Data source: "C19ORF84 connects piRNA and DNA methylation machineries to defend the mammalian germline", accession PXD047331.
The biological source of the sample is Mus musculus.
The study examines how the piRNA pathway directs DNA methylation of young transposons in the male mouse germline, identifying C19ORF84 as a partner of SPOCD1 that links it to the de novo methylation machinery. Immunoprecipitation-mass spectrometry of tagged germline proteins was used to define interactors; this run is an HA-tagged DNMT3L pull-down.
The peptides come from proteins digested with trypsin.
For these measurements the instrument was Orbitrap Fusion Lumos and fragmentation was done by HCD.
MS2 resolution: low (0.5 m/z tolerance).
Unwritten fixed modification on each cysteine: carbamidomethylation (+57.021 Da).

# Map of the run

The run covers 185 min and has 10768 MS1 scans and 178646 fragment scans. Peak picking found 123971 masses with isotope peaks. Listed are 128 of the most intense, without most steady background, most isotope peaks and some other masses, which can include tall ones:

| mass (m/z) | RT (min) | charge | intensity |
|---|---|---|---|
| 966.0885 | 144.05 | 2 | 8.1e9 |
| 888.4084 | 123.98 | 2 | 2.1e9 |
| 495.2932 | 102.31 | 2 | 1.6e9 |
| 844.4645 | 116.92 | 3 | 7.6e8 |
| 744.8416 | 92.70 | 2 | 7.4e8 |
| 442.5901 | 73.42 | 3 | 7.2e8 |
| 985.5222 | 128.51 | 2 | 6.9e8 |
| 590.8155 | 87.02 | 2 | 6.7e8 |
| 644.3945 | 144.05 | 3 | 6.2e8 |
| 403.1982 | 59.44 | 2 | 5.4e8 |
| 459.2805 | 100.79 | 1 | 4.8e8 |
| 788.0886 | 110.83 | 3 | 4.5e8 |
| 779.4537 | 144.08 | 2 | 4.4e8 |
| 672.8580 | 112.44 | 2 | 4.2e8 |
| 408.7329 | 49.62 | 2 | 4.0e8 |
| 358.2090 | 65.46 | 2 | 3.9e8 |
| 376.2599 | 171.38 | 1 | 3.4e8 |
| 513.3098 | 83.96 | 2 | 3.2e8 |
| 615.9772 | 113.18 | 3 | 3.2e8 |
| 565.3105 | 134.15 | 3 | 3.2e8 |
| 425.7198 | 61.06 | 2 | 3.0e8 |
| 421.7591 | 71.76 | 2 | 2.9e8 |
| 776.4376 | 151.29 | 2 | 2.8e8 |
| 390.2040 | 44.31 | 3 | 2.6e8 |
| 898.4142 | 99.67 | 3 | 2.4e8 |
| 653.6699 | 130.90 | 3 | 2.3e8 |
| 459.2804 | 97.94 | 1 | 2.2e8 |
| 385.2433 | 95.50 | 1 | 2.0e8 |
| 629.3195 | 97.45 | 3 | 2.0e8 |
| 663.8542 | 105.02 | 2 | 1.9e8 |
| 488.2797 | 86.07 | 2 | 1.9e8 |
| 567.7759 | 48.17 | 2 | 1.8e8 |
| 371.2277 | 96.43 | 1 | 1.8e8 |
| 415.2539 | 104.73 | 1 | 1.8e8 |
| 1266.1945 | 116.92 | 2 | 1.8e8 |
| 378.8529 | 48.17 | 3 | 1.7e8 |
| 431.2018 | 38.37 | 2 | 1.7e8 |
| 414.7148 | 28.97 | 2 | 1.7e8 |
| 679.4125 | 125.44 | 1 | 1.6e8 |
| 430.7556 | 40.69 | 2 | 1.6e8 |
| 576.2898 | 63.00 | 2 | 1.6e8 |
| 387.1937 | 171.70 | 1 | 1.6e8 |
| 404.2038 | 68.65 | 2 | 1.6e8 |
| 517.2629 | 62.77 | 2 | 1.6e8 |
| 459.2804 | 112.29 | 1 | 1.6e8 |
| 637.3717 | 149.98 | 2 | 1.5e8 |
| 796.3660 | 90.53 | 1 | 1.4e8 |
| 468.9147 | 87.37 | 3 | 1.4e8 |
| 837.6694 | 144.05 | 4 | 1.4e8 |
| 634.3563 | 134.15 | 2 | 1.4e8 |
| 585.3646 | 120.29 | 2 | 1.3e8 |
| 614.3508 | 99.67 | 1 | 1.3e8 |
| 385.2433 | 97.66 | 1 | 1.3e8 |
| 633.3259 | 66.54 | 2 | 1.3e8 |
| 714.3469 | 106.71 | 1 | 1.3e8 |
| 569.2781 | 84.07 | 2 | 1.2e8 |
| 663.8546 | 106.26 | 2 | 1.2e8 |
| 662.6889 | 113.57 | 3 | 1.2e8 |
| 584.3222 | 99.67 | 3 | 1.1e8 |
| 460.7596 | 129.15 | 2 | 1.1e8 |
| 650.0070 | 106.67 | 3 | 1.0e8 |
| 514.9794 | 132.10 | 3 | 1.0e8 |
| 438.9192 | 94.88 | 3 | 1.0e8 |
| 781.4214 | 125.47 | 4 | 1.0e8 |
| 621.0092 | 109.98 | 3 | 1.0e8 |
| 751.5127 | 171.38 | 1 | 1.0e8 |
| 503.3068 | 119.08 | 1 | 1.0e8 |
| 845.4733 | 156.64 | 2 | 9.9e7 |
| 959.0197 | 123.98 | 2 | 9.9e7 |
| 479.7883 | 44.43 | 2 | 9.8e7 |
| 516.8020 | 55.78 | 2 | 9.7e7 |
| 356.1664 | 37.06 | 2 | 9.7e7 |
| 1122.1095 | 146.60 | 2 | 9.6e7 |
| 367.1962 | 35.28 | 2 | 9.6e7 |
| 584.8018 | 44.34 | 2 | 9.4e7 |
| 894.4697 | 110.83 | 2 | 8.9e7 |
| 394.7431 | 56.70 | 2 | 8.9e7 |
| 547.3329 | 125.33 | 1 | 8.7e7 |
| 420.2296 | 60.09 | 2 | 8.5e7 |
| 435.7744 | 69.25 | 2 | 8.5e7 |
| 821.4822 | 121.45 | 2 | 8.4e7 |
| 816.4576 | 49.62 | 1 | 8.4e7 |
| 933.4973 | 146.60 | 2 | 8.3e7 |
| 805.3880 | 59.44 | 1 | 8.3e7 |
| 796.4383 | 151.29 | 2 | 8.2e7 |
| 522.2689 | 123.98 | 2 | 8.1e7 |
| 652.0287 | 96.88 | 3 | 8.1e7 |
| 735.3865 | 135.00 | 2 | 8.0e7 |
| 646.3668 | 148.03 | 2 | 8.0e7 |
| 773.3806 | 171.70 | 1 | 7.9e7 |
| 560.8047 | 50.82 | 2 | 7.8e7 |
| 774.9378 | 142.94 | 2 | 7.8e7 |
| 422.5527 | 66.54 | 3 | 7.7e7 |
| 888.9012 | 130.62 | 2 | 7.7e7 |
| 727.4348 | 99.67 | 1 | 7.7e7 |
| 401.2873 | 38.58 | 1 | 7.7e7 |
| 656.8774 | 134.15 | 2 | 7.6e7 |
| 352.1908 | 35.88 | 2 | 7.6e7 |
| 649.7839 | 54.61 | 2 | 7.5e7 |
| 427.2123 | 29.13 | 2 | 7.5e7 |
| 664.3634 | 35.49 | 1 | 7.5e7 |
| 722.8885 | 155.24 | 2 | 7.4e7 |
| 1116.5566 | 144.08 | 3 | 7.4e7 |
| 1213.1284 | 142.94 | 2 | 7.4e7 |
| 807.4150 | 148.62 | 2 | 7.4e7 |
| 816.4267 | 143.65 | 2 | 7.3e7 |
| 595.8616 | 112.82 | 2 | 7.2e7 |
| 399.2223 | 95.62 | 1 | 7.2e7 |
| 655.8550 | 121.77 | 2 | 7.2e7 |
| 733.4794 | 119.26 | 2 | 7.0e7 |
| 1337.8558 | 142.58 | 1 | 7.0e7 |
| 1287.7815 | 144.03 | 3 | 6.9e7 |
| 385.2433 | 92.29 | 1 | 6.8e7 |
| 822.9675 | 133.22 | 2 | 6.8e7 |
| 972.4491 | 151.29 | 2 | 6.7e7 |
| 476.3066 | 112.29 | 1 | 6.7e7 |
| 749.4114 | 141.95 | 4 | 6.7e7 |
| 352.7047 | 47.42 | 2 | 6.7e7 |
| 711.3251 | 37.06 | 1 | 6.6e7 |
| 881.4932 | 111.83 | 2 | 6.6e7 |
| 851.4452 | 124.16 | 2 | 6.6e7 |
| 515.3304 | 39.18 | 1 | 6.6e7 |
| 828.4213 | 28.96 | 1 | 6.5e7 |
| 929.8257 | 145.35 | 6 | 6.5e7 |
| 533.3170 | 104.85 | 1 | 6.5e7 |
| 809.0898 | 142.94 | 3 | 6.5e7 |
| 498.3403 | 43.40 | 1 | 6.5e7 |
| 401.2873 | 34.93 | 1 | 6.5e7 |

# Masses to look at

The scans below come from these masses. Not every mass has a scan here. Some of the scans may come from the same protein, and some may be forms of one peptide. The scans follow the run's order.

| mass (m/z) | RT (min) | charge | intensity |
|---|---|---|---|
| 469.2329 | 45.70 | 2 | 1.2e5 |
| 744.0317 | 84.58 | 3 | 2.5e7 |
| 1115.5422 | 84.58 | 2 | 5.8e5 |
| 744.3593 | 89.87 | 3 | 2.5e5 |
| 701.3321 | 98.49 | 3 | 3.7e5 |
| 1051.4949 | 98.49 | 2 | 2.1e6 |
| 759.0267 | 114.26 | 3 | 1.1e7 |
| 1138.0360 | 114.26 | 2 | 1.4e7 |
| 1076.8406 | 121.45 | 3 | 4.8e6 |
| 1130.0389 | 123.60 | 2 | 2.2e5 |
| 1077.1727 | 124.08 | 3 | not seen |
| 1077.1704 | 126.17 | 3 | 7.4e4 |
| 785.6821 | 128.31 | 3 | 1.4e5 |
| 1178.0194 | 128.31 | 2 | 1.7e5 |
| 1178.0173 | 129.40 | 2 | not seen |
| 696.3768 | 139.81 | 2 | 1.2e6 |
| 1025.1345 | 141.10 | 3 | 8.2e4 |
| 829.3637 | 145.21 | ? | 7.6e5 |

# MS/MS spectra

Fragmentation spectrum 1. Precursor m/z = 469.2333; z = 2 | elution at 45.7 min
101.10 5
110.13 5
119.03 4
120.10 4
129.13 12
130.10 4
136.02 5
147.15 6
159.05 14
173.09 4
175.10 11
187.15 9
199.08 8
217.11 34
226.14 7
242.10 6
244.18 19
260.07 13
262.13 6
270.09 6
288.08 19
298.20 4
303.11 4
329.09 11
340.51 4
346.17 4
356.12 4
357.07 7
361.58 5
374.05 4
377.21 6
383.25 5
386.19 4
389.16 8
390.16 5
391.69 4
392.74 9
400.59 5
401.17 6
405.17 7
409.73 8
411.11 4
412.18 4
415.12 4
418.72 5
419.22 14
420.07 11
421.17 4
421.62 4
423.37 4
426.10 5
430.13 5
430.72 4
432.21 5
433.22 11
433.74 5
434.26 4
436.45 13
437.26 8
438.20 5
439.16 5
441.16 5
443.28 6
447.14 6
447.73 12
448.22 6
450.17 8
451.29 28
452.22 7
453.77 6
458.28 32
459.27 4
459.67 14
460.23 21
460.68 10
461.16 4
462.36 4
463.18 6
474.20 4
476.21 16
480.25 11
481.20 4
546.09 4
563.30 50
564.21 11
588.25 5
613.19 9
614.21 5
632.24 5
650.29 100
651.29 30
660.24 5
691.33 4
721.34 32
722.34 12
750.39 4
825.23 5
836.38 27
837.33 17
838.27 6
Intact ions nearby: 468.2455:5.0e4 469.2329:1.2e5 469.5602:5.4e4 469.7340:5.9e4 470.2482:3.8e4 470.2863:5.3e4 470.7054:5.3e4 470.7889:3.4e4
Proposed peptide: TDASSSTLR
ID confidence: 0.99
Also possible: nothing close
From: TP53-binding protein 1 (Tp53bp1, P70399)
Peak labels: y1 = 175.10 | y3 = 389.16 | y4 = 476.21 | y5 = 563.30 | y6 = 650.29 | y7 = 721.34 | y8 = 836.38 | b2 = 217.11 | y4-H2O = 458.28 | b2-H2O = 199.08 | b4-H2O = 357.07 | a3 = 260.07 | b3 or y2 = 288.08 | prec-H2O++ = 460.23 | y5 13C = 564.21 | y6 13C = 651.29 | y7 13C = 722.34 | y8 13C = 837.33

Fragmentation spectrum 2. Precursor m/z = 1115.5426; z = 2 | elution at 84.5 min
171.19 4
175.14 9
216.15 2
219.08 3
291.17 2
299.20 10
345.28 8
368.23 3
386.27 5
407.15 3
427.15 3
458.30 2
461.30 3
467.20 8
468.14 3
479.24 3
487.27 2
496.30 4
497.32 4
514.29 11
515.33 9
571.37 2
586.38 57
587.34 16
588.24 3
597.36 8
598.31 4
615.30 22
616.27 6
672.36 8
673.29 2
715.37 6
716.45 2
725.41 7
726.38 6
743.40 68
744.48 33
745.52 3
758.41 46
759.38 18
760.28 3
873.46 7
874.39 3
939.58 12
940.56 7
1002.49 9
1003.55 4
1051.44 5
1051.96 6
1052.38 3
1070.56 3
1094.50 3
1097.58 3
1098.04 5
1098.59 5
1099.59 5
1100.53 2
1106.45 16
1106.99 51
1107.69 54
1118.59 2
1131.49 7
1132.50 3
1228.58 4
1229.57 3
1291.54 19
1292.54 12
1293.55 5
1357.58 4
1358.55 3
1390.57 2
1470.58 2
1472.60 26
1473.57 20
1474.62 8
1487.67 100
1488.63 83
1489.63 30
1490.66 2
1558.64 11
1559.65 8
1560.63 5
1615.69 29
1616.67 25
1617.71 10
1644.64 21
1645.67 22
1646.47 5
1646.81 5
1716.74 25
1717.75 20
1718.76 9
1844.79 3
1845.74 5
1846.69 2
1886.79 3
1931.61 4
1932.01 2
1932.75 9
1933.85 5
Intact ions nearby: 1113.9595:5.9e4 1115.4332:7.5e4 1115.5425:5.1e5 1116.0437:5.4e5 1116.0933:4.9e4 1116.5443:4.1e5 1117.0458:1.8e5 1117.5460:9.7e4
Proposed peptide: KGISQTGAPVCEEDGDAGLGIR
ID confidence: 0.99
Also possible: nothing close
From: TP53-binding protein 1 (Tp53bp1, P70399)
Peak labels: y1 = 175.14 | y3 = 345.28 | y4 = 458.30 | y5 = 515.33 | y6 = 586.38 | y8 = 758.41 | y9 = 873.46 | y10 = 1002.49 | y11 = 1131.49 | y12 = 1291.54 | y13 = 1390.57 | y14 = 1487.67 | y15 = 1558.64 | y16 = 1615.69 | y17 = 1716.74 | y18 = 1844.79 | y21++ = 1051.44 | b3 = 299.20 | b4 = 386.27 | b5 = 514.29 | b6 = 615.30 | b7 = 672.36 | b8 = 743.40 | b10 = 939.58 | b12 = 1228.58 | b13 = 1357.58 | b14 = 1472.60 | b16 = 1644.64 | y14-NH3 = 1470.58 | b4-H2O = 368.23 | b5-H2O = 496.30 | b6-H2O = 597.36 | b8-H2O = 725.41 | a8 = 715.37 | prec-H2O++ = 1106.99 | b6 13C = 616.27 | b7 13C = 673.29 | b8 13C = 744.48 | y8 13C = 759.38 | y9 13C = 874.39 | b10 13C = 940.56 | y10 13C = 1003.55 | y11 13C = 1132.50 | b12 13C = 1229.57 | y12 13C = 1292.54 | b13 13C = 1358.55 | b14 13C = 1473.57 | y14 13C = 1488.63 | y15 13C = 1559.65 | y16 13C = 1616.67 | b16 13C = 1645.67 | y17 13C = 1717.75

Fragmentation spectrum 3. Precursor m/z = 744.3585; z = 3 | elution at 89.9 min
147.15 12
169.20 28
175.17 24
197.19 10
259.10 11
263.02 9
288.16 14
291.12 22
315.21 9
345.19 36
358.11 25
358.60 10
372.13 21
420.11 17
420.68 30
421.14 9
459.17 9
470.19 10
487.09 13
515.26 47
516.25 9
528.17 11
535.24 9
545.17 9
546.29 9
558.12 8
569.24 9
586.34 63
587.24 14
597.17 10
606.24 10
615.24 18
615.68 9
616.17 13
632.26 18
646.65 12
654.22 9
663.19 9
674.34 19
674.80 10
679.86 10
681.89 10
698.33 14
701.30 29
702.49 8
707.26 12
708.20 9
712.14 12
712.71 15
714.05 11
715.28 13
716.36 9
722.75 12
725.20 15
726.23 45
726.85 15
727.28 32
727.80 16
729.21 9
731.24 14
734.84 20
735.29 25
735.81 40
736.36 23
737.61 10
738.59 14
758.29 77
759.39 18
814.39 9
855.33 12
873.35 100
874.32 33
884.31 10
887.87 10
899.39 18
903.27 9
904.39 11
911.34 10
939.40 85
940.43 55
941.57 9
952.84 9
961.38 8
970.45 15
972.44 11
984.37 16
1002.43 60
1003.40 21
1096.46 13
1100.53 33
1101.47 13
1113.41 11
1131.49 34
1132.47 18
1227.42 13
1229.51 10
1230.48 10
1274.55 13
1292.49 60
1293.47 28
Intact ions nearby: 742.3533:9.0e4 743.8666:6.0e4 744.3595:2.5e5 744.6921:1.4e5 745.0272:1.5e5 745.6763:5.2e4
Relative to scan 2, the neutral mass is about 0.98 Da heavier. Shared peaks include that scan's y1, y3, y6, y8, y9, y10 and y11.
Proposed peptide: KGISQ[Deamidated]TGAPVCEEDGDAGLGIR
ID confidence: 0.50
Also possible: none of these (0.50)
From: TP53-binding protein 1 (Tp53bp1, P70399), if the peptide is right
Peak labels: y1 = 175.17 | y2 = 288.16 | y3 = 345.19 | y6 = 586.34 | y7 = 701.30 | y8 = 758.29 | y9 = 873.35 | y10 = 1002.43 | y11 = 1131.49 | b11 = 1100.53 | b12 = 1229.51 | b12++ = 615.24 | b13++ = 679.86 | b18++ = 887.87 | b20++ = 972.44 | y5 or b5 = 515.26 | prec-H2O+++ = 738.59 | y6 13C = 587.24 | y7 13C = 702.49 | y8 13C = 759.39 | y9 13C = 874.32 | y10 13C = 1003.40 | b11 13C = 1101.47 | y11 13C = 1132.47

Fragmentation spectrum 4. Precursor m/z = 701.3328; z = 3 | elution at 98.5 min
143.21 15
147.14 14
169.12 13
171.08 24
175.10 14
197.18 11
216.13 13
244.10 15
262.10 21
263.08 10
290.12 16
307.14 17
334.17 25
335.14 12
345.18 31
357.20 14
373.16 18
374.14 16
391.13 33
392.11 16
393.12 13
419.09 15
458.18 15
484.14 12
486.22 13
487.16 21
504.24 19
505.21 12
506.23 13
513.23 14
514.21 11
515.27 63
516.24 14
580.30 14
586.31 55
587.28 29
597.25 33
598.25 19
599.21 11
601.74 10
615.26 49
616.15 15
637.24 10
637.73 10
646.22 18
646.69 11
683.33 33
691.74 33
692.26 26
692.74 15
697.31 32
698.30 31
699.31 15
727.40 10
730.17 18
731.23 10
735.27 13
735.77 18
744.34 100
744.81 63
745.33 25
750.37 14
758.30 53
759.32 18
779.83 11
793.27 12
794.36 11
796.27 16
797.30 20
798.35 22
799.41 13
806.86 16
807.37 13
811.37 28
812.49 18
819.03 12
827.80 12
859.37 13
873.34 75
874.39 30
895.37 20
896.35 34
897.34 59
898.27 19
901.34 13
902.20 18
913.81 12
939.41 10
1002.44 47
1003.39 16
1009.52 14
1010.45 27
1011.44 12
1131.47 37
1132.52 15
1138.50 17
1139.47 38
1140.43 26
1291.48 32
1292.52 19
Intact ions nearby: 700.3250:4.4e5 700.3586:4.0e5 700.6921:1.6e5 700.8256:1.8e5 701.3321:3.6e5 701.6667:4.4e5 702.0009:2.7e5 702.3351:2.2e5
Against scan 2, the neutral mass is about 128.09 Da lighter. Recurring here: scan 2's y4, y5, y6, y8, y9, y10, y11 and y12. Moved by the same mass: that scan's b3 to 171.08 (b2 here), b6 to 487.16 (b5 here), b10 to 811.37 (b9 here).
Proposed peptide: GISQTGAPVCEEDGDAGLGIR
ID confidence: 0.99
Also possible: nothing close
From: TP53-binding protein 1 (Tp53bp1, P70399)
Peak labels: y1 = 175.10 | y3 = 345.18 | y4 = 458.18 | y5 = 515.27 | y6 = 586.31 | y8 = 758.30 | y9 = 873.34 | y10 = 1002.44 | y11 = 1131.47 | y12 = 1291.48 | y12++ = 646.22 | y14++ = 744.34 | y15++ = 779.83 | y17++ = 859.37 | b2 = 171.08 | b5 = 487.16 | b9 = 811.37 | b10++ = 486.22 | y7-H2O = 683.33 | b7-H2O = 597.25 | b7 or b12++ = 615.26 | y5 13C = 516.24 | y8 13C = 759.32 | b9 13C = 812.49 | y9 13C = 874.39 | y10 13C = 1003.39 | y11 13C = 1132.52 | y12 13C = 1292.52

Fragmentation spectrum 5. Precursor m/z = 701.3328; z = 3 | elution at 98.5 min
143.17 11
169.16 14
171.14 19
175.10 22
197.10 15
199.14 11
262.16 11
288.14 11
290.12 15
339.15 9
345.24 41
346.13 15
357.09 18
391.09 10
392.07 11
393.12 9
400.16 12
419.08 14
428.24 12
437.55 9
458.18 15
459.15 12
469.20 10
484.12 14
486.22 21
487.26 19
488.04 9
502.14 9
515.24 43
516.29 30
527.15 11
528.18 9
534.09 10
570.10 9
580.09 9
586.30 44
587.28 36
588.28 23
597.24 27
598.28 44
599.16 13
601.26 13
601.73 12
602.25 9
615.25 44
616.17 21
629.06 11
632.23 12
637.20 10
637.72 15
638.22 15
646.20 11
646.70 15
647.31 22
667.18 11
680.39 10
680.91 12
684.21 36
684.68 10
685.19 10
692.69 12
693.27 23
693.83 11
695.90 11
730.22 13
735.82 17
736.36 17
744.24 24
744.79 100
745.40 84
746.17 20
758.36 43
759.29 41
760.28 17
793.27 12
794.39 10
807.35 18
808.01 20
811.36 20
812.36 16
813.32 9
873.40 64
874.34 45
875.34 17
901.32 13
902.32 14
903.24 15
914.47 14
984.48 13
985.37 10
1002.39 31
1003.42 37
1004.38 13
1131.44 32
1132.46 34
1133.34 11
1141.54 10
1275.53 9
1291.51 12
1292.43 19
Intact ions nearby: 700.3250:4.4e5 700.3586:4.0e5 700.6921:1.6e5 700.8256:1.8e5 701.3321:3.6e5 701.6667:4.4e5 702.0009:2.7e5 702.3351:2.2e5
Same precursor as scan 4 and at about the same time. The peaks in common include that scan's y6, y8, y9, y10, y11, y12, y12++ and y14++.
Proposed peptide: GISQTGAPVCEEDGDAGLGIR
ID confidence: 0.99
Also possible: nothing close
From: TP53-binding protein 1 (Tp53bp1, P70399)
Peak labels: y1 = 175.10 | y2 = 288.14 | y3 = 345.24 | y4 = 458.18 | y5 = 515.24 | y6 = 586.30 | y8 = 758.36 | y9 = 873.40 | y10 = 1002.39 | y11 = 1131.44 | y12 = 1291.51 | y12++ = 646.70 | y13++ = 695.90 | y14++ = 744.79 | b2 = 171.14 | b9 = 811.36 | b10++ = 486.22 | b5-H2O = 469.20 | b6-NH3 = 527.15 | b7-H2O = 597.24 | b7-NH3 = 598.28 | b7 or b12++ = 615.25 | b7-NH3 13C = 599.16 | y9 13C = 874.34

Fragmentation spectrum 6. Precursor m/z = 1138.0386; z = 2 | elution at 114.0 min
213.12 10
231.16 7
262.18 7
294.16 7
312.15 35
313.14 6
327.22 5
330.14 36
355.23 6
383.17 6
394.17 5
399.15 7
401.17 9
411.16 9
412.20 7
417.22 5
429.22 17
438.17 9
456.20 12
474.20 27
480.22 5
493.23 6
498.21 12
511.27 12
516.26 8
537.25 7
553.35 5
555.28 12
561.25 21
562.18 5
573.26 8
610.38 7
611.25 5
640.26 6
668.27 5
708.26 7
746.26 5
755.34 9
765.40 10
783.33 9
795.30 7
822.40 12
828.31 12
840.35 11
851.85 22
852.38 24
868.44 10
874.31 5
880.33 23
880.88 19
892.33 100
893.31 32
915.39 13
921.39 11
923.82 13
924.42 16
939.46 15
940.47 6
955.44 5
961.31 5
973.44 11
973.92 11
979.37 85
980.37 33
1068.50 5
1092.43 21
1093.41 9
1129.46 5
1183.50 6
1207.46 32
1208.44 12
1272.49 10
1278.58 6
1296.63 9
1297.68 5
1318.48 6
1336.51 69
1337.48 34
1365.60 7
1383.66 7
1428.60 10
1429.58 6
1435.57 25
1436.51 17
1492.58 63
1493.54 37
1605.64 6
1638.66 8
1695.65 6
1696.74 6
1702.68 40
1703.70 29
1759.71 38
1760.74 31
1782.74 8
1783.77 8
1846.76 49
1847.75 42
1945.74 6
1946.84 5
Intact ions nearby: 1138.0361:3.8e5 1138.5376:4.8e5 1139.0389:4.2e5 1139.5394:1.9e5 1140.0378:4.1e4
Proposed peptide: ETVVSGPLGVEDISPSM[Oxidation]SPDDK
ID confidence: 0.99
Also possible: nothing close
From: TP53-binding protein 1 (Tp53bp1, P70399)
Peak labels: y2 = 262.18 | y4 = 474.20 | y5 = 561.25 | y6 = 708.26 | y7 = 795.30 | y8 = 892.33 | y9 = 979.37 | y10 = 1092.43 | y11 = 1207.46 | y12 = 1336.51 | y13 = 1435.57 | y14 = 1492.58 | y15 = 1605.64 | y16 = 1702.68 | y16++ = 852.38 | y17 = 1759.71 | y17++ = 880.33 | y18 = 1846.76 | y18++ = 924.42 | y19 = 1945.74 | y19++ = 973.92 | b2 = 231.16 | b3 = 330.14 | b4 = 429.22 | b5 = 516.26 | b6 = 573.26 | b8 = 783.33 | b9 = 840.35 | b10 = 939.46 | b11 = 1068.50 | b12 = 1183.50 | b13 = 1296.63 | b14 = 1383.66 | y4-H2O = 456.20 | y8-H2O = 874.31 | y9-H2O = 961.31 | y12-H2O = 1318.48 | b2-H2O = 213.12 | b3-H2O = 312.15 | b4-H2O = 411.16 | b5-H2O = 498.21 | b6-H2O = 555.28 | b8-H2O = 765.40 | b9-H2O = 822.40 | b10-H2O = 921.39 | b13-H2O = 1278.58 | b14-H2O = 1365.60 | a4 = 401.17 | a8 = 755.34 | y5 13C = 562.18 | y8 13C = 893.31 | b10 13C = 940.47 | y9 13C = 980.37 | y10 13C = 1093.41 | y11 13C = 1208.44 | b13 13C = 1297.68 | y12 13C = 1337.48 | y13 13C = 1436.51 | y14 13C = 1493.54 | y16 13C = 1703.70 | y17 13C = 1760.74 | y18 13C = 1847.75 | y19 13C = 1946.84

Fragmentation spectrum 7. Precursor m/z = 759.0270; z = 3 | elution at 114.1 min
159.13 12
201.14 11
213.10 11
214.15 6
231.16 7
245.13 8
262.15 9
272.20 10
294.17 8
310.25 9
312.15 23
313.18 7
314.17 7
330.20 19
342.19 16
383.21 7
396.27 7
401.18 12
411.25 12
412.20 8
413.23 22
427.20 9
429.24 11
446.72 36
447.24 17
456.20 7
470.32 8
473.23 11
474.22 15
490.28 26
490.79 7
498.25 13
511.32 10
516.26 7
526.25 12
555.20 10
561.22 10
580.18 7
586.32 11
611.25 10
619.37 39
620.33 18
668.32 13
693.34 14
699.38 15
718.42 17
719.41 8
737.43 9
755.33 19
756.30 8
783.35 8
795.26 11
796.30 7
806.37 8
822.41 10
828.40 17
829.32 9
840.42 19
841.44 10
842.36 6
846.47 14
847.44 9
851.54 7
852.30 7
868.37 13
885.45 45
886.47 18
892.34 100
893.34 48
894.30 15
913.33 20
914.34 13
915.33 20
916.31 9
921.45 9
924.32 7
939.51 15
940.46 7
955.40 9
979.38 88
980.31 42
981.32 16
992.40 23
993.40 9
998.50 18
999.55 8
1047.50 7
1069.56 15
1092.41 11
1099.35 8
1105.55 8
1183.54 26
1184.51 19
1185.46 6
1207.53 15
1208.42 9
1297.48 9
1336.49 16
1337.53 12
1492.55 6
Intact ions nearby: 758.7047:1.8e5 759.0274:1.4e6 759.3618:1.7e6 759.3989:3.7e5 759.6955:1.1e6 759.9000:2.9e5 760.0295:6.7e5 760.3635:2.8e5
Same neutral mass as scan 6, in a different charge state and at about the same time. Shared peaks include that scan's y5, y7, y8, y9, y10, y11, y12 and y14.
Proposed peptide: ETVVSGPLGVEDISPSM[Oxidation]SPDDK
ID confidence: 0.99
Also possible: nothing close
From: TP53-binding protein 1 (Tp53bp1, P70399)
Peak labels: y2 = 262.15 | y4 = 474.22 | y5 = 561.22 | y7 = 795.26 | y8 = 892.34 | y8++ = 446.72 | y9 = 979.38 | y9++ = 490.28 | y10 = 1092.41 | y11 = 1207.53 | y12 = 1336.49 | y13++ = 718.42 | y14 = 1492.55 | b2 = 231.16 | b3 = 330.20 | b4 = 429.24 | b5 = 516.26 | b8 = 783.35 | b9 = 840.42 | b10 = 939.51 | b10++ = 470.32 | b12 = 1183.54 | y2-NH3 = 245.13 | y4-H2O = 456.20 | b2-H2O = 213.10 | b3-H2O = 312.15 | b4-H2O = 411.25 | b5-H2O = 498.25 | b9-H2O = 822.41 | b10-H2O = 921.45 | b20-H2O++ = 998.50 | a4 = 401.18 | y7 13C = 796.30 | b9 13C = 841.44 | y8 13C = 893.34 | b10 13C = 940.46 | y9 13C = 980.31 | b12 13C = 1184.51 | y11 13C = 1208.42 | y12 13C = 1337.53

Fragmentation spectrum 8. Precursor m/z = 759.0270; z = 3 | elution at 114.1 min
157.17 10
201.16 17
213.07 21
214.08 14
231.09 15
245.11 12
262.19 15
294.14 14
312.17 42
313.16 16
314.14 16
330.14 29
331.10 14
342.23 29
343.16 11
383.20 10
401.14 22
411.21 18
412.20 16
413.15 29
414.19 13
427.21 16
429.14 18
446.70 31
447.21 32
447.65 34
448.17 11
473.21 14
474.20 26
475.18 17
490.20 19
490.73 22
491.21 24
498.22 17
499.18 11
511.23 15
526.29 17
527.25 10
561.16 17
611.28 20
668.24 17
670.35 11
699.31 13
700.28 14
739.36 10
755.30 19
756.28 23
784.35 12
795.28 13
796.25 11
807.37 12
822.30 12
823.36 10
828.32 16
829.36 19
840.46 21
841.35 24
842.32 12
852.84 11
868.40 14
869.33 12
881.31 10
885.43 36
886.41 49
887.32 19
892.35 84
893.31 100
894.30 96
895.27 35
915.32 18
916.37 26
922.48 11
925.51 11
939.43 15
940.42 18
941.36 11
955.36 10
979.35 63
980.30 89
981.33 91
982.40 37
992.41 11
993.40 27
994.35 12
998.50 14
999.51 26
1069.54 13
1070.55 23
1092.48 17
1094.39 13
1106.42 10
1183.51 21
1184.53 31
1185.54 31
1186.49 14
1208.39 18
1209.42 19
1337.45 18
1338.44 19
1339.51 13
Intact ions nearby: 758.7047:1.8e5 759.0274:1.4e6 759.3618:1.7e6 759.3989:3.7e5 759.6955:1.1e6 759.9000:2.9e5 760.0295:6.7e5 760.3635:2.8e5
The same precursor as scan 7 and at about the same time. The peaks in common include scan 7's y2, y4, y5, y7, y8, y8++, y9 and y10.
Proposed peptide: ETVVSGPLGVEDISPSM[Oxidation]SPDDK
ID confidence: 0.99
Also possible: nothing close
From: TP53-binding protein 1 (Tp53bp1, P70399)
Peak labels: y2 = 262.19 | y4 = 474.20 | y5 = 561.16 | y7 = 795.28 | y8 = 892.35 | y8++ = 446.70 | y9 = 979.35 | y10 = 1092.48 | b2 = 231.09 | b3 = 330.14 | b4 = 429.14 | b7 = 670.35 | b9 = 840.46 | b10 = 939.43 | b12 = 1183.51 | b16++ = 784.35 | y2-NH3 = 245.11 | b2-H2O = 213.07 | b3-H2O = 312.17 | b4-H2O = 411.21 | b5-H2O = 498.22

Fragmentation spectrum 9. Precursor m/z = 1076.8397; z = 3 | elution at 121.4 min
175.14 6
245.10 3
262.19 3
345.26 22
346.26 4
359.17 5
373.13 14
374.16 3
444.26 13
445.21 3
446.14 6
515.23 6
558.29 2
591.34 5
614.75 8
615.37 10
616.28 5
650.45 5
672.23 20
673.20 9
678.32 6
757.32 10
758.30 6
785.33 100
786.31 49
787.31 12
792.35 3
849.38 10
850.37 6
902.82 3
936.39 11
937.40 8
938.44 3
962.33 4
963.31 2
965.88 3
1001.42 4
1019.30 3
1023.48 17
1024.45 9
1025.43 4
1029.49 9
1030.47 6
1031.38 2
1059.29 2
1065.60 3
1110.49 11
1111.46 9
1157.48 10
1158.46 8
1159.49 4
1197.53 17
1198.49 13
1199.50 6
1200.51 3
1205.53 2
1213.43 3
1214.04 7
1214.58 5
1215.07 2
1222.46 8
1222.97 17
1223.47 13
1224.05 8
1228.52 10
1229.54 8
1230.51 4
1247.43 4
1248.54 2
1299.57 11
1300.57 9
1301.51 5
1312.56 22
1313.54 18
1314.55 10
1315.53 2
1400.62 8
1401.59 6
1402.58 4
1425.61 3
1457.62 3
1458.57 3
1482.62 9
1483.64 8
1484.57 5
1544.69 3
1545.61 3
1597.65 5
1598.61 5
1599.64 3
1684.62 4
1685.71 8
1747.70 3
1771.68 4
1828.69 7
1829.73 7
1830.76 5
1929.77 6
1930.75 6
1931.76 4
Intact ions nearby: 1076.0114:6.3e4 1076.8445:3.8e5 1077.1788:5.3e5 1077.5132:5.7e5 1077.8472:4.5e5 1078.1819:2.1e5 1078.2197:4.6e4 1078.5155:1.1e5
Proposed peptide: RSDSPEIPFQAATGSSDGLDSSSSGNSFVGLR
ID confidence: 0.99
Also possible: nothing close
From: TP53-binding protein 1 (Tp53bp1, P70399)
Peak labels: y1 = 175.14 | y3 = 345.26 | y4 = 444.26 | y5 = 591.34 | y6 = 678.32 | y7 = 792.35 | y8 = 849.38 | y9 = 936.39 | y10 = 1023.48 | y11 = 1110.49 | y12 = 1197.53 | y13 = 1312.56 | y14 = 1425.61 | y15 = 1482.62 | y16 = 1597.65 | y17 = 1684.62 | y18 = 1771.68 | y19 = 1828.69 | y20 = 1929.77 | y25++ = 1222.97 | b3 = 359.17 | b4 = 446.14 | b6 = 672.23 | b7 = 785.33 | b9 = 1029.49 | b10 = 1157.48 | b11 = 1228.52 | b11++ = 614.75 | b12 = 1299.57 | b12++ = 650.45 | b13 = 1400.62 | b14 = 1457.62 | b15 = 1544.69 | a7 = 757.32 | y4 13C = 445.21 | b6 13C = 673.20 | b7 13C = 786.31 | y8 13C = 850.37 | y9 13C = 937.40 | y10 13C = 1024.45 | b9 13C = 1030.47 | y11 13C = 1111.46 | b10 13C = 1158.46 | y12 13C = 1198.49 | b11 13C = 1229.54 | b12 13C = 1300.57 | y13 13C = 1313.54 | b13 13C = 1401.59 | b14 13C = 1458.57 | y15 13C = 1483.64 | b15 13C = 1545.61 | y16 13C = 1598.61 | y19 13C = 1829.73 | y20 13C = 1930.75

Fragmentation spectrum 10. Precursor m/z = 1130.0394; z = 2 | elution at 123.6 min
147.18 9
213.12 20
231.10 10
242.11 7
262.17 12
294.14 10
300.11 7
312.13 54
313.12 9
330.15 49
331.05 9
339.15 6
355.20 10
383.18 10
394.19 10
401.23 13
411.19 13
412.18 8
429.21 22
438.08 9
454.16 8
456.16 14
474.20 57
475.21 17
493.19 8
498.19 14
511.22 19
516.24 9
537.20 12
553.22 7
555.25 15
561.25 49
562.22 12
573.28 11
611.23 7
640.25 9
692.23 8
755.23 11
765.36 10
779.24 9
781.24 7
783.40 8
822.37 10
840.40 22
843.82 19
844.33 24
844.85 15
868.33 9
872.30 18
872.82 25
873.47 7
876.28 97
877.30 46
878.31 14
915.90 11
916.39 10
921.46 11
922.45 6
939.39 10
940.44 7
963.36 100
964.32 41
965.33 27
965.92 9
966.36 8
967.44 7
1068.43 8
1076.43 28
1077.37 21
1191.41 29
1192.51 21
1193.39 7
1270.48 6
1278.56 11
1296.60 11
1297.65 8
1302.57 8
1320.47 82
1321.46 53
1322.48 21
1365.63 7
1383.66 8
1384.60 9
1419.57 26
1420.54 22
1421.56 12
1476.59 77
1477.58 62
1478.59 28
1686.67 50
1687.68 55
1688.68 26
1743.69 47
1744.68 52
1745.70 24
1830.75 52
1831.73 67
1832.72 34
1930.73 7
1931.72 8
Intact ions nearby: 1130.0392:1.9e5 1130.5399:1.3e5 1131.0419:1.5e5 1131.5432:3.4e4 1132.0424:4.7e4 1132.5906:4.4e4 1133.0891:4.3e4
Compared with scan 7, the neutral mass is about 15.99 Da lighter. The peaks in common include scan 7's b4, b5, b8, b9, b10, y2, y4 and y5. Moved by the same mass: scan 7's y7 to 779.24, y8 to 876.28, y9 to 963.36, y10 to 1076.43, y11 to 1191.41.
Proposed peptide: ETVVSGPLGVEDISPSMSPDDK
ID confidence: 0.99
Also possible: nothing close
From: TP53-binding protein 1 (Tp53bp1, P70399)
Peak labels: y1 = 147.18 | y2 = 262.17 | y4 = 474.20 | y5 = 561.25 | y6 = 692.23 | y7 = 779.24 | y8 = 876.28 | y9 = 963.36 | y10 = 1076.43 | y11 = 1191.41 | y12 = 1320.47 | y13 = 1419.57 | y14 = 1476.59 | y16 = 1686.67 | y16++ = 844.33 | y17 = 1743.69 | y17++ = 872.82 | y18 = 1830.75 | y18++ = 915.90 | y19++ = 965.92 | b2 = 231.10 | b3 = 330.15 | b4 = 429.21 | b5 = 516.24 | b6 = 573.28 | b8 = 783.40 | b9 = 840.40 | b10 = 939.39 | b11 = 1068.43 | b13 = 1296.60 | b14 = 1383.66 | y4-H2O = 456.16 | b2-H2O = 213.12 | b3-H2O = 312.13 | b4-H2O = 411.19 | b5-H2O = 498.19 | b6-H2O = 555.25 | b8-H2O = 765.36 | b9-H2O = 822.37 | b10-H2O = 921.46 | b13-H2O = 1278.56 | b14-H2O = 1365.63 | a4 = 401.23 | y4 13C = 475.21 | y5 13C = 562.22 | y8 13C = 877.30 | b10 13C = 940.44 | y9 13C = 964.32 | y10 13C = 1077.37 | y11 13C = 1192.51 | b13 13C = 1297.65 | y12 13C = 1321.46 | y13 13C = 1420.54 | y14 13C = 1477.58 | y16 13C = 1687.68 | y17 13C = 1744.68 | y18 13C = 1831.73

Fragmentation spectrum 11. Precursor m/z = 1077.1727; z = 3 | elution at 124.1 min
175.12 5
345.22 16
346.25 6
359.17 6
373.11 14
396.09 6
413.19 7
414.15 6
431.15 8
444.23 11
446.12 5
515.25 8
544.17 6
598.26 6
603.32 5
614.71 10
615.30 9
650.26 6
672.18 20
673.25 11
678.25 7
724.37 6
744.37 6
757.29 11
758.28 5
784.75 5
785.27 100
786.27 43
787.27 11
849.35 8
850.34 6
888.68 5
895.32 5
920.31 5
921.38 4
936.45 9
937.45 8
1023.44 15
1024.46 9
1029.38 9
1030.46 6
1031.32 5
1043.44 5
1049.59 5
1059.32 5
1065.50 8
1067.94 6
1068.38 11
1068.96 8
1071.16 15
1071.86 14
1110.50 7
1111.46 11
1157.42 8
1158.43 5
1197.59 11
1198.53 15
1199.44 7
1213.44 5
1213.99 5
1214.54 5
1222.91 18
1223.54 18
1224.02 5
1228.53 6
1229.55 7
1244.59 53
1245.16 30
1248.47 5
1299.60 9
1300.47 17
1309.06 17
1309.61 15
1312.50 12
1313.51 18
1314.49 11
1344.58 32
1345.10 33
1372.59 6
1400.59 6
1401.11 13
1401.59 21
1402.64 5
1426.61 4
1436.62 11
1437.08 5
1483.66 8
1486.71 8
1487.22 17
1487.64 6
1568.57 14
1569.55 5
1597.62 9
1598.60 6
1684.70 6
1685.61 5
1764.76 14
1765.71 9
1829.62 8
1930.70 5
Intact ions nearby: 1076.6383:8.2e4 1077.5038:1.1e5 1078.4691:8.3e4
Proposed peptide: RSDSPEIPFQAATGSSDGLDSSSSGNSFVGLR picked at isotope +1
ID confidence: 0.45
Also possible: RSDSPEIPFQAATGSSDGLDSSSSGN[Deamidated]SFVGLR (0.40); none of these (0.15)
From: TP53-binding protein 1 (Tp53bp1, P70399)
Peak labels for the leading candidate: y1 = 175.12 | y3 = 345.22 | y4 = 444.23 | y6 = 678.25 | y8 = 849.35 | y9 = 936.45 | y10 = 1023.44 | y11 = 1110.50 | y12 = 1197.59 | y13 = 1312.50 | y16 = 1597.62 | y17 = 1684.70 | y25++ = 1222.91 | b3 = 359.17 | b4 = 446.12 | b6 = 672.18 | b7 = 785.27 | b9 = 1029.38 | b10 = 1157.42 | b11 = 1228.53 | b11++ = 614.71 | b12 = 1299.60 | b12++ = 650.26 | b13 = 1400.59 | y25-H2O++ = 1213.44 | y29-H2O++ = 1426.61 | a7 = 757.29 | a13 = 1372.59 | b6 13C = 673.25 | b7 13C = 786.27 | y10 13C = 1024.46 | b9 13C = 1030.46 | b10 13C = 1158.43 | y16 13C = 1598.60 | y17 13C = 1685.61

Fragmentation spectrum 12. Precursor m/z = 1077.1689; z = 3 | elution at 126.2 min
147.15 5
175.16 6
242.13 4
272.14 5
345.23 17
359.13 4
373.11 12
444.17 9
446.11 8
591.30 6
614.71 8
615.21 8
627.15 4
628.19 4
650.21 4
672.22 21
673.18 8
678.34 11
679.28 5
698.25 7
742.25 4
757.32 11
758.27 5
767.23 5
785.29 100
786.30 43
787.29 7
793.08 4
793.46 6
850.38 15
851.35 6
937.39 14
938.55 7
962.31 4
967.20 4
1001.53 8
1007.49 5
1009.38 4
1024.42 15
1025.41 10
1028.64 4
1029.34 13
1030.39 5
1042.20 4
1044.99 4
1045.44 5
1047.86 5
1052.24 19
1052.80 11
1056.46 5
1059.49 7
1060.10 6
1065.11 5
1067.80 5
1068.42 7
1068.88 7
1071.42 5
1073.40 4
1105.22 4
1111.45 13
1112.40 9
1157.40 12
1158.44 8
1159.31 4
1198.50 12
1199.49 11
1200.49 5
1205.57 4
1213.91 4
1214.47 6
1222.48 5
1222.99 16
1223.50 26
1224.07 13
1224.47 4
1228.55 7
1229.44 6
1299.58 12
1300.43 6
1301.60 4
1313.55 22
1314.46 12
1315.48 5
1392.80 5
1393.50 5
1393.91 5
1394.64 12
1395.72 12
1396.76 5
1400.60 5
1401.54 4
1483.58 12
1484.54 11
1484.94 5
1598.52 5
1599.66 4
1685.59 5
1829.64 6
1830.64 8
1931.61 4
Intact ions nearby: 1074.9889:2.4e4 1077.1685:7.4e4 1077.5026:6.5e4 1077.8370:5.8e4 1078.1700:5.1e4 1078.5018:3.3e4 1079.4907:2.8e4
Compared with scan 9, this peptide measures about 0.99 Da heavier. Recurring here: that scan's b12, b12++, b13, y1, y3, y4, y5 and y6.
Proposed peptide: RSDSPEIPFQAATGSSDGLDSSSSGN[Deamidated]SFVGLR
ID confidence: 0.95
Also possible: nothing close
From: TP53-binding protein 1 (Tp53bp1, P70399)
Peak labels: y1 = 175.16 | y3 = 345.23 | y4 = 444.17 | y5 = 591.30 | y6 = 678.34 | y7 = 793.46 | y8 = 850.38 | y9 = 937.39 | y10 = 1024.42 | y11 = 1111.45 | y12 = 1198.50 | y13 = 1313.55 | y15 = 1483.58 | y15++ = 742.25 | y16 = 1598.52 | y17 = 1685.59 | y19 = 1829.64 | y25++ = 1223.50 | y28++ = 1392.80 | b3 = 359.13 | b4 = 446.11 | b5++ = 272.14 | b6 = 672.22 | b7 = 785.29 | b9 = 1029.34 | b10 = 1157.40 | b11 = 1228.55 | b11++ = 614.71 | b12 = 1299.58 | b12++ = 650.21 | b13 = 1400.60 | b21++ = 1060.10 | b28++ = 1393.50 | b7-H2O = 767.23 | a7 = 757.32 | b6 13C = 673.18 | y6 13C = 679.28 | b7 13C = 786.30 | y8 13C = 851.35 | y9 13C = 938.55 | y10 13C = 1025.41 | b9 13C = 1030.39 | y11 13C = 1112.40 | b10 13C = 1158.44 | y12 13C = 1199.49 | b11 13C = 1229.44 | b12 13C = 1300.43 | y13 13C = 1314.46 | b13 13C = 1401.54 | y15 13C = 1484.54 | y16 13C = 1599.66 | y19 13C = 1830.64

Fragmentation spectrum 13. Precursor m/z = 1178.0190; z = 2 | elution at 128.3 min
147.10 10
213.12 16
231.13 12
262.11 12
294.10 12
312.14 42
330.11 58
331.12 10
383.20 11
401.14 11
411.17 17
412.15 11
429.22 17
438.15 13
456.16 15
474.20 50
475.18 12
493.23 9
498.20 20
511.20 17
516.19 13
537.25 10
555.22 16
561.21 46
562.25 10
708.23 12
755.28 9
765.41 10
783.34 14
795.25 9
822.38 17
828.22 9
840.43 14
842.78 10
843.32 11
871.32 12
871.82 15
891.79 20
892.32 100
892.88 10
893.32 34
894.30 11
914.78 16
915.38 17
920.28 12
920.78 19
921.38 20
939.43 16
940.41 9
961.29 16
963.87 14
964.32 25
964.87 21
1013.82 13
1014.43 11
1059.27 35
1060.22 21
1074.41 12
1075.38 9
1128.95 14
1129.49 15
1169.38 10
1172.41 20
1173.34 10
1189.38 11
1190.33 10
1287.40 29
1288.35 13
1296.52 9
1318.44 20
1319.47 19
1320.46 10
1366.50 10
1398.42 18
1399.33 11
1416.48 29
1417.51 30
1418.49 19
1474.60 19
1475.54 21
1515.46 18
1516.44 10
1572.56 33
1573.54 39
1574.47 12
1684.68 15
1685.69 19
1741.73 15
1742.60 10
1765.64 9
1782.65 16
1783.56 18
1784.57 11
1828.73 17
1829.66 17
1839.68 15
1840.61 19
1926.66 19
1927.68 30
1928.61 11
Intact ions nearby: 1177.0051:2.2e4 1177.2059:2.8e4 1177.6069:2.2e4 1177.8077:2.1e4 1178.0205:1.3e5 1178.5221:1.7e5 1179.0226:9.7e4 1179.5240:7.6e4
Compared with scan 6, this peptide measures about 79.96 Da heavier. Shared peaks include scan 6's b10, b13, y2, y4, y5, y6, y7 and y8. Moved by the same mass: that scan's y9 to 1059.27, y10 to 1172.41, y11 to 1287.40, y12 to 1416.48, y13 to 1515.46.
Proposed peptide: ETVVSGPLGVEDIS[Phospho]PSM[Oxidation]SPDDK
ID confidence: 0.98
Also possible: nothing close
From: TP53-binding protein 1 (Tp53bp1, P70399)
Peak labels: y1 = 147.10 | y2 = 262.11 | y4 = 474.20 | y5 = 561.21 | y6 = 708.23 | y7 = 795.25 | y8 = 892.32 | y9 = 1059.27 | y10 = 1172.41 | y11 = 1287.40 | y12 = 1416.48 | y13 = 1515.46 | y14 = 1572.56 | y15 = 1685.69 | y16 = 1782.65 | y16++ = 891.79 | y17 = 1839.68 | y18 = 1926.66 | y18++ = 963.87 | b2 = 231.13 | b3 = 330.11 | b4 = 429.22 | b5 = 516.19 | b8 = 783.34 | b9 = 840.43 | b10 = 939.43 | b13 = 1296.52 | y4-H2O = 456.16 | y9-H3PO4 = 961.29 | y10-H3PO4 = 1074.41 | y11-H3PO4 = 1189.38 | y12-H3PO4 = 1318.44 | y13-H3PO4 = 1417.51 | y14-H3PO4 = 1474.60 | y16-H3PO4 = 1684.68 | y16-NH3 = 1765.64 | y17-H3PO4 = 1741.73 | y17-H3PO4++ = 871.32 | y18-H3PO4 = 1828.73 | b2-H2O = 213.12 | b3-H2O = 312.14 | b4-H2O = 411.17 | b5-H2O = 498.20 | b6-H2O = 555.22 | b8-H2O = 765.41 | b9-H2O = 822.38 | b10-H2O = 921.38 | a4 = 401.14 | y15++ or y16-H3PO4++ = 843.32 | prec-H3PO4++ = 1128.95 | y4 13C = 475.18 | y5 13C = 562.25 | b10 13C = 940.41 | y9 13C = 1060.22 | y10-H3PO4 13C = 1075.38 | y10 13C = 1173.34 | y11-H3PO4 13C = 1190.33 | y11 13C = 1288.35 | y12-H3PO4 13C = 1319.47 | y13-H3PO4 13C = 1418.49 | y14-H3PO4 13C = 1475.54 | y13 13C = 1516.44 | y14 13C = 1573.54 | y17-H3PO4 13C = 1742.60 | y16 13C = 1783.56 | y18-H3PO4 13C = 1829.66 | y17 13C = 1840.61

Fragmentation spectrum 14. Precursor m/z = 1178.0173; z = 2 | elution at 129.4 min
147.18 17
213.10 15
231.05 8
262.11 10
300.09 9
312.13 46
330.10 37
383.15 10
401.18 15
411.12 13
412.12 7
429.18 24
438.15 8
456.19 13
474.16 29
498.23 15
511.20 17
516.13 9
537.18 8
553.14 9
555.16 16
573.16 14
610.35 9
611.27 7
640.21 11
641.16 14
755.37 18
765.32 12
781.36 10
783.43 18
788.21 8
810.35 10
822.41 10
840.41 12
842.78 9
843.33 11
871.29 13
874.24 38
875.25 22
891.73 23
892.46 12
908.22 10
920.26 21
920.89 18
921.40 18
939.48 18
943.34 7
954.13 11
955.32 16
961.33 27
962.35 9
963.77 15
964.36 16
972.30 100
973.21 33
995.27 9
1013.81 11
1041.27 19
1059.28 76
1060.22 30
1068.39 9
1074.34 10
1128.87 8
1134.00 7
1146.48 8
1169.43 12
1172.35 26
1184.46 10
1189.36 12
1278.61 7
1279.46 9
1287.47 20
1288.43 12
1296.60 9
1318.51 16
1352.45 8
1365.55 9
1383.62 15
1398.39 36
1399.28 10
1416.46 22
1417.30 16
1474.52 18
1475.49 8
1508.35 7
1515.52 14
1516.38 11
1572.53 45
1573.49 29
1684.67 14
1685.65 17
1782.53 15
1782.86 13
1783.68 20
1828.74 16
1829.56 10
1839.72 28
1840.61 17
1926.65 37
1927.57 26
Same precursor as scan 13. A modification may sit on another residue here, which would move the fragments between the two sites. Shared peaks include that scan's y10, y11, y12, y13, y14, y15, y17 and y18.
Proposed peptide: ETVVSGPLGVEDISPSM[Oxidation]S[Phospho]PDDK
ID confidence: 0.95
Also possible: nothing close
From: TP53-binding protein 1 (Tp53bp1, P70399)
Peak labels: y1 = 147.18 | y2 = 262.11 | y4 = 474.16 | y5 = 641.16 | y6 = 788.21 | y7 = 875.25 | y8 = 972.30 | y9 = 1059.28 | y10 = 1172.35 | y11 = 1287.47 | y12 = 1416.46 | y13 = 1515.52 | y14 = 1572.53 | y15 = 1685.65 | y17 = 1839.72 | y18 = 1926.65 | b2 = 231.05 | b3 = 330.10 | b4 = 429.18 | b5 = 516.13 | b6 = 573.16 | b8 = 783.43 | b9 = 840.41 | b10 = 939.48 | b11 = 1068.39 | b13 = 1296.60 | b14 = 1383.62 | y4-H2O = 456.19 | y8-H3PO4 = 874.24 | y9-H3PO4 = 961.33 | y9-H2O = 1041.27 | y10-H3PO4 = 1074.34 | y11-H3PO4 = 1189.36 | y12-H3PO4 = 1318.51 | y14-H3PO4 = 1474.52 | y16-H3PO4 = 1684.67 | y17-H3PO4++ = 871.29 | y18-H3PO4 = 1828.74 | b2-H2O = 213.10 | b3-H2O = 312.13 | b4-H2O = 411.12 | b5-H2O = 498.23 | b6-H2O = 555.16 | b8-H2O = 765.32 | b9-H2O = 822.41 | b13-H2O = 1278.61 | b14-H2O = 1365.55 | a4 = 401.18 | a8 = 755.37 | y15++ or y16-H3PO4++ = 843.33 | y19-H3PO4++ or y18++ = 964.36 | y9-H3PO4 13C = 962.35 | y8 13C = 973.21 | y9 13C = 1060.22 | y11 13C = 1288.43 | y12 13C = 1417.30 | y14-H3PO4 13C = 1475.49 | y13 13C = 1516.38 | y14 13C = 1573.49 | y18-H3PO4 13C = 1829.56 | y17 13C = 1840.61 | y18 13C = 1927.57

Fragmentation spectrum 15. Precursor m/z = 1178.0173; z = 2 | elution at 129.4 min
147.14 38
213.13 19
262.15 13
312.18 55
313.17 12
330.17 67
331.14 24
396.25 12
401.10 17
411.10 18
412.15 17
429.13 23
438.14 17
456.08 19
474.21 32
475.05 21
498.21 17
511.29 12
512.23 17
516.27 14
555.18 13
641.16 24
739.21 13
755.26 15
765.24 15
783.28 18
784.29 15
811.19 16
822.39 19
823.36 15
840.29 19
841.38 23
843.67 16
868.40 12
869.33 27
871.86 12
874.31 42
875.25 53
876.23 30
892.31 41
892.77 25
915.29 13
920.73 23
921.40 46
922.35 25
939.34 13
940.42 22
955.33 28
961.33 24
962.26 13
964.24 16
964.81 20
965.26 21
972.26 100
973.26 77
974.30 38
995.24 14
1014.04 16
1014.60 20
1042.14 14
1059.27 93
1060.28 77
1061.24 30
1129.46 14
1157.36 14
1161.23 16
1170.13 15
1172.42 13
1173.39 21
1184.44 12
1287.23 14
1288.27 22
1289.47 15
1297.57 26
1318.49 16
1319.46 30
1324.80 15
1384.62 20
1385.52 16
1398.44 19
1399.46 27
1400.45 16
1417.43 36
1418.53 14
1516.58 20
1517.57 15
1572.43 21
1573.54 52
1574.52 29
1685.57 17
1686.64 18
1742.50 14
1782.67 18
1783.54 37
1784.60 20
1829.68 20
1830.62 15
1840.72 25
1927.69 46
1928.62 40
The same precursor as scan 14 and at about the same time. The peaks in common include scan 14's y2, y4, y5, y7, y8, y9, y10 and y15.
Proposed peptide: ETVVSGPLGVEDISPSM[Oxidation]S[Phospho]PDDK
ID confidence: 0.90
Also possible: ETVVSGPLGVEDISP[Oxidation]SMS[Phospho]PDDK (0.05)
From: TP53-binding protein 1 (Tp53bp1, P70399)
Peak labels for the leading candidate: y1 = 147.14 | y2 = 262.15 | y4 = 474.21 | y5 = 641.16 | y7 = 875.25 | y8 = 972.26 | y9 = 1059.27 | y10 = 1172.42 | y15 = 1685.57 | y16 = 1782.67 | b3 = 330.17 | b4 = 429.13 | b5 = 516.27 | b8 = 783.28 | b9 = 840.29 | y8-H3PO4 = 874.31 | y8-NH3 = 955.33 | y9-H3PO4 = 961.33 | y12-H3PO4 = 1318.49 | y12-NH3 = 1399.46 | b2-H2O = 213.13 | b3-H2O = 312.18 | b5-H2O = 498.21 | b6-H2O = 555.18 | b9-H2O = 822.39 | b10-H2O = 921.40 | y7 13C = 876.23 | b10-H2O 13C = 922.35 | y9-H3PO4 13C = 962.26 | y8 13C = 973.26 | y9 13C = 1060.28 | y12-NH3 13C = 1400.45 | y15 13C = 1686.64

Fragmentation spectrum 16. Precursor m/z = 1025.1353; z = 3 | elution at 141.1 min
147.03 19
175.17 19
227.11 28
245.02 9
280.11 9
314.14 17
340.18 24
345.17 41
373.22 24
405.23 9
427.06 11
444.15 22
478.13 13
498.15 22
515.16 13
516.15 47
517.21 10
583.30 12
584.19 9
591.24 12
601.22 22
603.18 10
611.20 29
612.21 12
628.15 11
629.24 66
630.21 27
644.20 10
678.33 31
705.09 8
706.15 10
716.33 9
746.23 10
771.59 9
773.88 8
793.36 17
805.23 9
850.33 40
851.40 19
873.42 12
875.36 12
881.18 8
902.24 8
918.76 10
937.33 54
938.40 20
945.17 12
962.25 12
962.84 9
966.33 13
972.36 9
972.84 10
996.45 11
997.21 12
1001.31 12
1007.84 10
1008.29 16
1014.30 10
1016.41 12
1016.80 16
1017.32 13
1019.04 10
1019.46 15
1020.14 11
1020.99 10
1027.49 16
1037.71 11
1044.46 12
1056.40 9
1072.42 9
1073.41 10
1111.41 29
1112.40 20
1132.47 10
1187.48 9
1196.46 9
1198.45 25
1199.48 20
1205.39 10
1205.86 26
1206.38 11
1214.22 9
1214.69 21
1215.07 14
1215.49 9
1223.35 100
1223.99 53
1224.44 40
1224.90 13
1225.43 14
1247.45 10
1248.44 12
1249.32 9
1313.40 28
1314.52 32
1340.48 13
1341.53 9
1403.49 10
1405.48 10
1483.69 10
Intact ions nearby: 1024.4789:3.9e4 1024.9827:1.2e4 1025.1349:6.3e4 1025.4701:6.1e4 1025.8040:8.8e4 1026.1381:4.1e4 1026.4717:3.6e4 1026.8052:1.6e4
Against scan 12, the neutral mass is about 156.10 Da lighter. Shared peaks include scan 12's y7, y8, y9, y11, y12, y13, y15 and y25++. Shifted by that mass: scan 12's b6 to 516.15 (b5 here), b7 to 629.24 (b6 here), b11 to 1072.42 (b10 here).
Proposed peptide: SDSPEIPFQAATGSSDGLDSSSSGN[Deamidated]SFVGLR
ID confidence: 0.99
Also possible: nothing close
From: TP53-binding protein 1 (Tp53bp1, P70399)
Peak labels: y3 = 345.17 | y4 = 444.15 | y5 = 591.24 | y6 = 678.33 | y7 = 793.36 | y8 = 850.33 | y9 = 937.33 | y11 = 1111.41 | y12 = 1198.45 | y13 = 1313.40 | y15 = 1483.69 | y20++ = 966.33 | y25++ = 1223.35 | b5 = 516.15 | b6 = 629.24 | b10 = 1072.42 | b6-H2O = 611.20 | b20-H2O++ = 972.84 | a6 = 601.22 | b9 or y21++ = 1001.31 | prec-H2O+++ = 1019.04 | b5 13C = 517.21 | b6-H2O 13C = 612.21 | b6 13C = 630.21 | y8 13C = 851.40 | y12 13C = 1199.48

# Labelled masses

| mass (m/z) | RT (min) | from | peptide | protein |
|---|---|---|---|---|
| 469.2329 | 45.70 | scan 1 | TDASSSTLR | Tp53bp1 |
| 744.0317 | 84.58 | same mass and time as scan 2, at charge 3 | KGISQTGAPVCEEDGDAGLGIR | Tp53bp1 |
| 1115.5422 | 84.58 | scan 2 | KGISQTGAPVCEEDGDAGLGIR | Tp53bp1 |
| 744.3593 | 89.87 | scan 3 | KGISQ[Deamidated]TGAPVCEEDGDAGLGIR (uncertain) | Tp53bp1, if the peptide is right |
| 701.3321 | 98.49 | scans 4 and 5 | GISQTGAPVCEEDGDAGLGIR | Tp53bp1 |
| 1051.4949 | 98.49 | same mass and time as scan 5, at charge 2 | GISQTGAPVCEEDGDAGLGIR | Tp53bp1 |
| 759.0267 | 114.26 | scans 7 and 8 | ETVVSGPLGVEDISPSM[Oxidation]SPDDK | Tp53bp1 |
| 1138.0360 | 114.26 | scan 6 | ETVVSGPLGVEDISPSM[Oxidation]SPDDK | Tp53bp1 |
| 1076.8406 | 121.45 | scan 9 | RSDSPEIPFQAATGSSDGLDSSSSGNSFVGLR | Tp53bp1 |
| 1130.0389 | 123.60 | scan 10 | ETVVSGPLGVEDISPSMSPDDK | Tp53bp1 |
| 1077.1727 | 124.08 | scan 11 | RSDSPEIPFQAATGSSDGLDSSSSGNSFVGLR picked at isotope +1 (uncertain) | Tp53bp1 |
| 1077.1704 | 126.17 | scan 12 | RSDSPEIPFQAATGSSDGLDSSSSGN[Deamidated]SFVGLR | Tp53bp1 |
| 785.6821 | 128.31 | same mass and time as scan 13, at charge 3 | ETVVSGPLGVEDIS[Phospho]PSM[Oxidation]SPDDK | Tp53bp1 |
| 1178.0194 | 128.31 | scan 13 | ETVVSGPLGVEDIS[Phospho]PSM[Oxidation]SPDDK | Tp53bp1 |
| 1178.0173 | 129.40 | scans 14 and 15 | ETVVSGPLGVEDISPSM[Oxidation]S[Phospho]PDDK | Tp53bp1 |
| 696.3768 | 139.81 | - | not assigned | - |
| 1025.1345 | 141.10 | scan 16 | SDSPEIPFQAATGSSDGLDSSSSGN[Deamidated]SFVGLR | Tp53bp1 |
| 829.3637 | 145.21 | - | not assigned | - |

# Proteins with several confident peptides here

- Scans 1, 2, 4, 5, 6, 7, 8, 9, 10, 11, 12, 13, 14, 15 and 16: 6 peptides of TP53-binding protein 1 (Tp53bp1, P70399). These scans cover residues 1362-1383, 1410-1431 and 1447-1487 of its 1969 residues. Scan 3 may belong here too.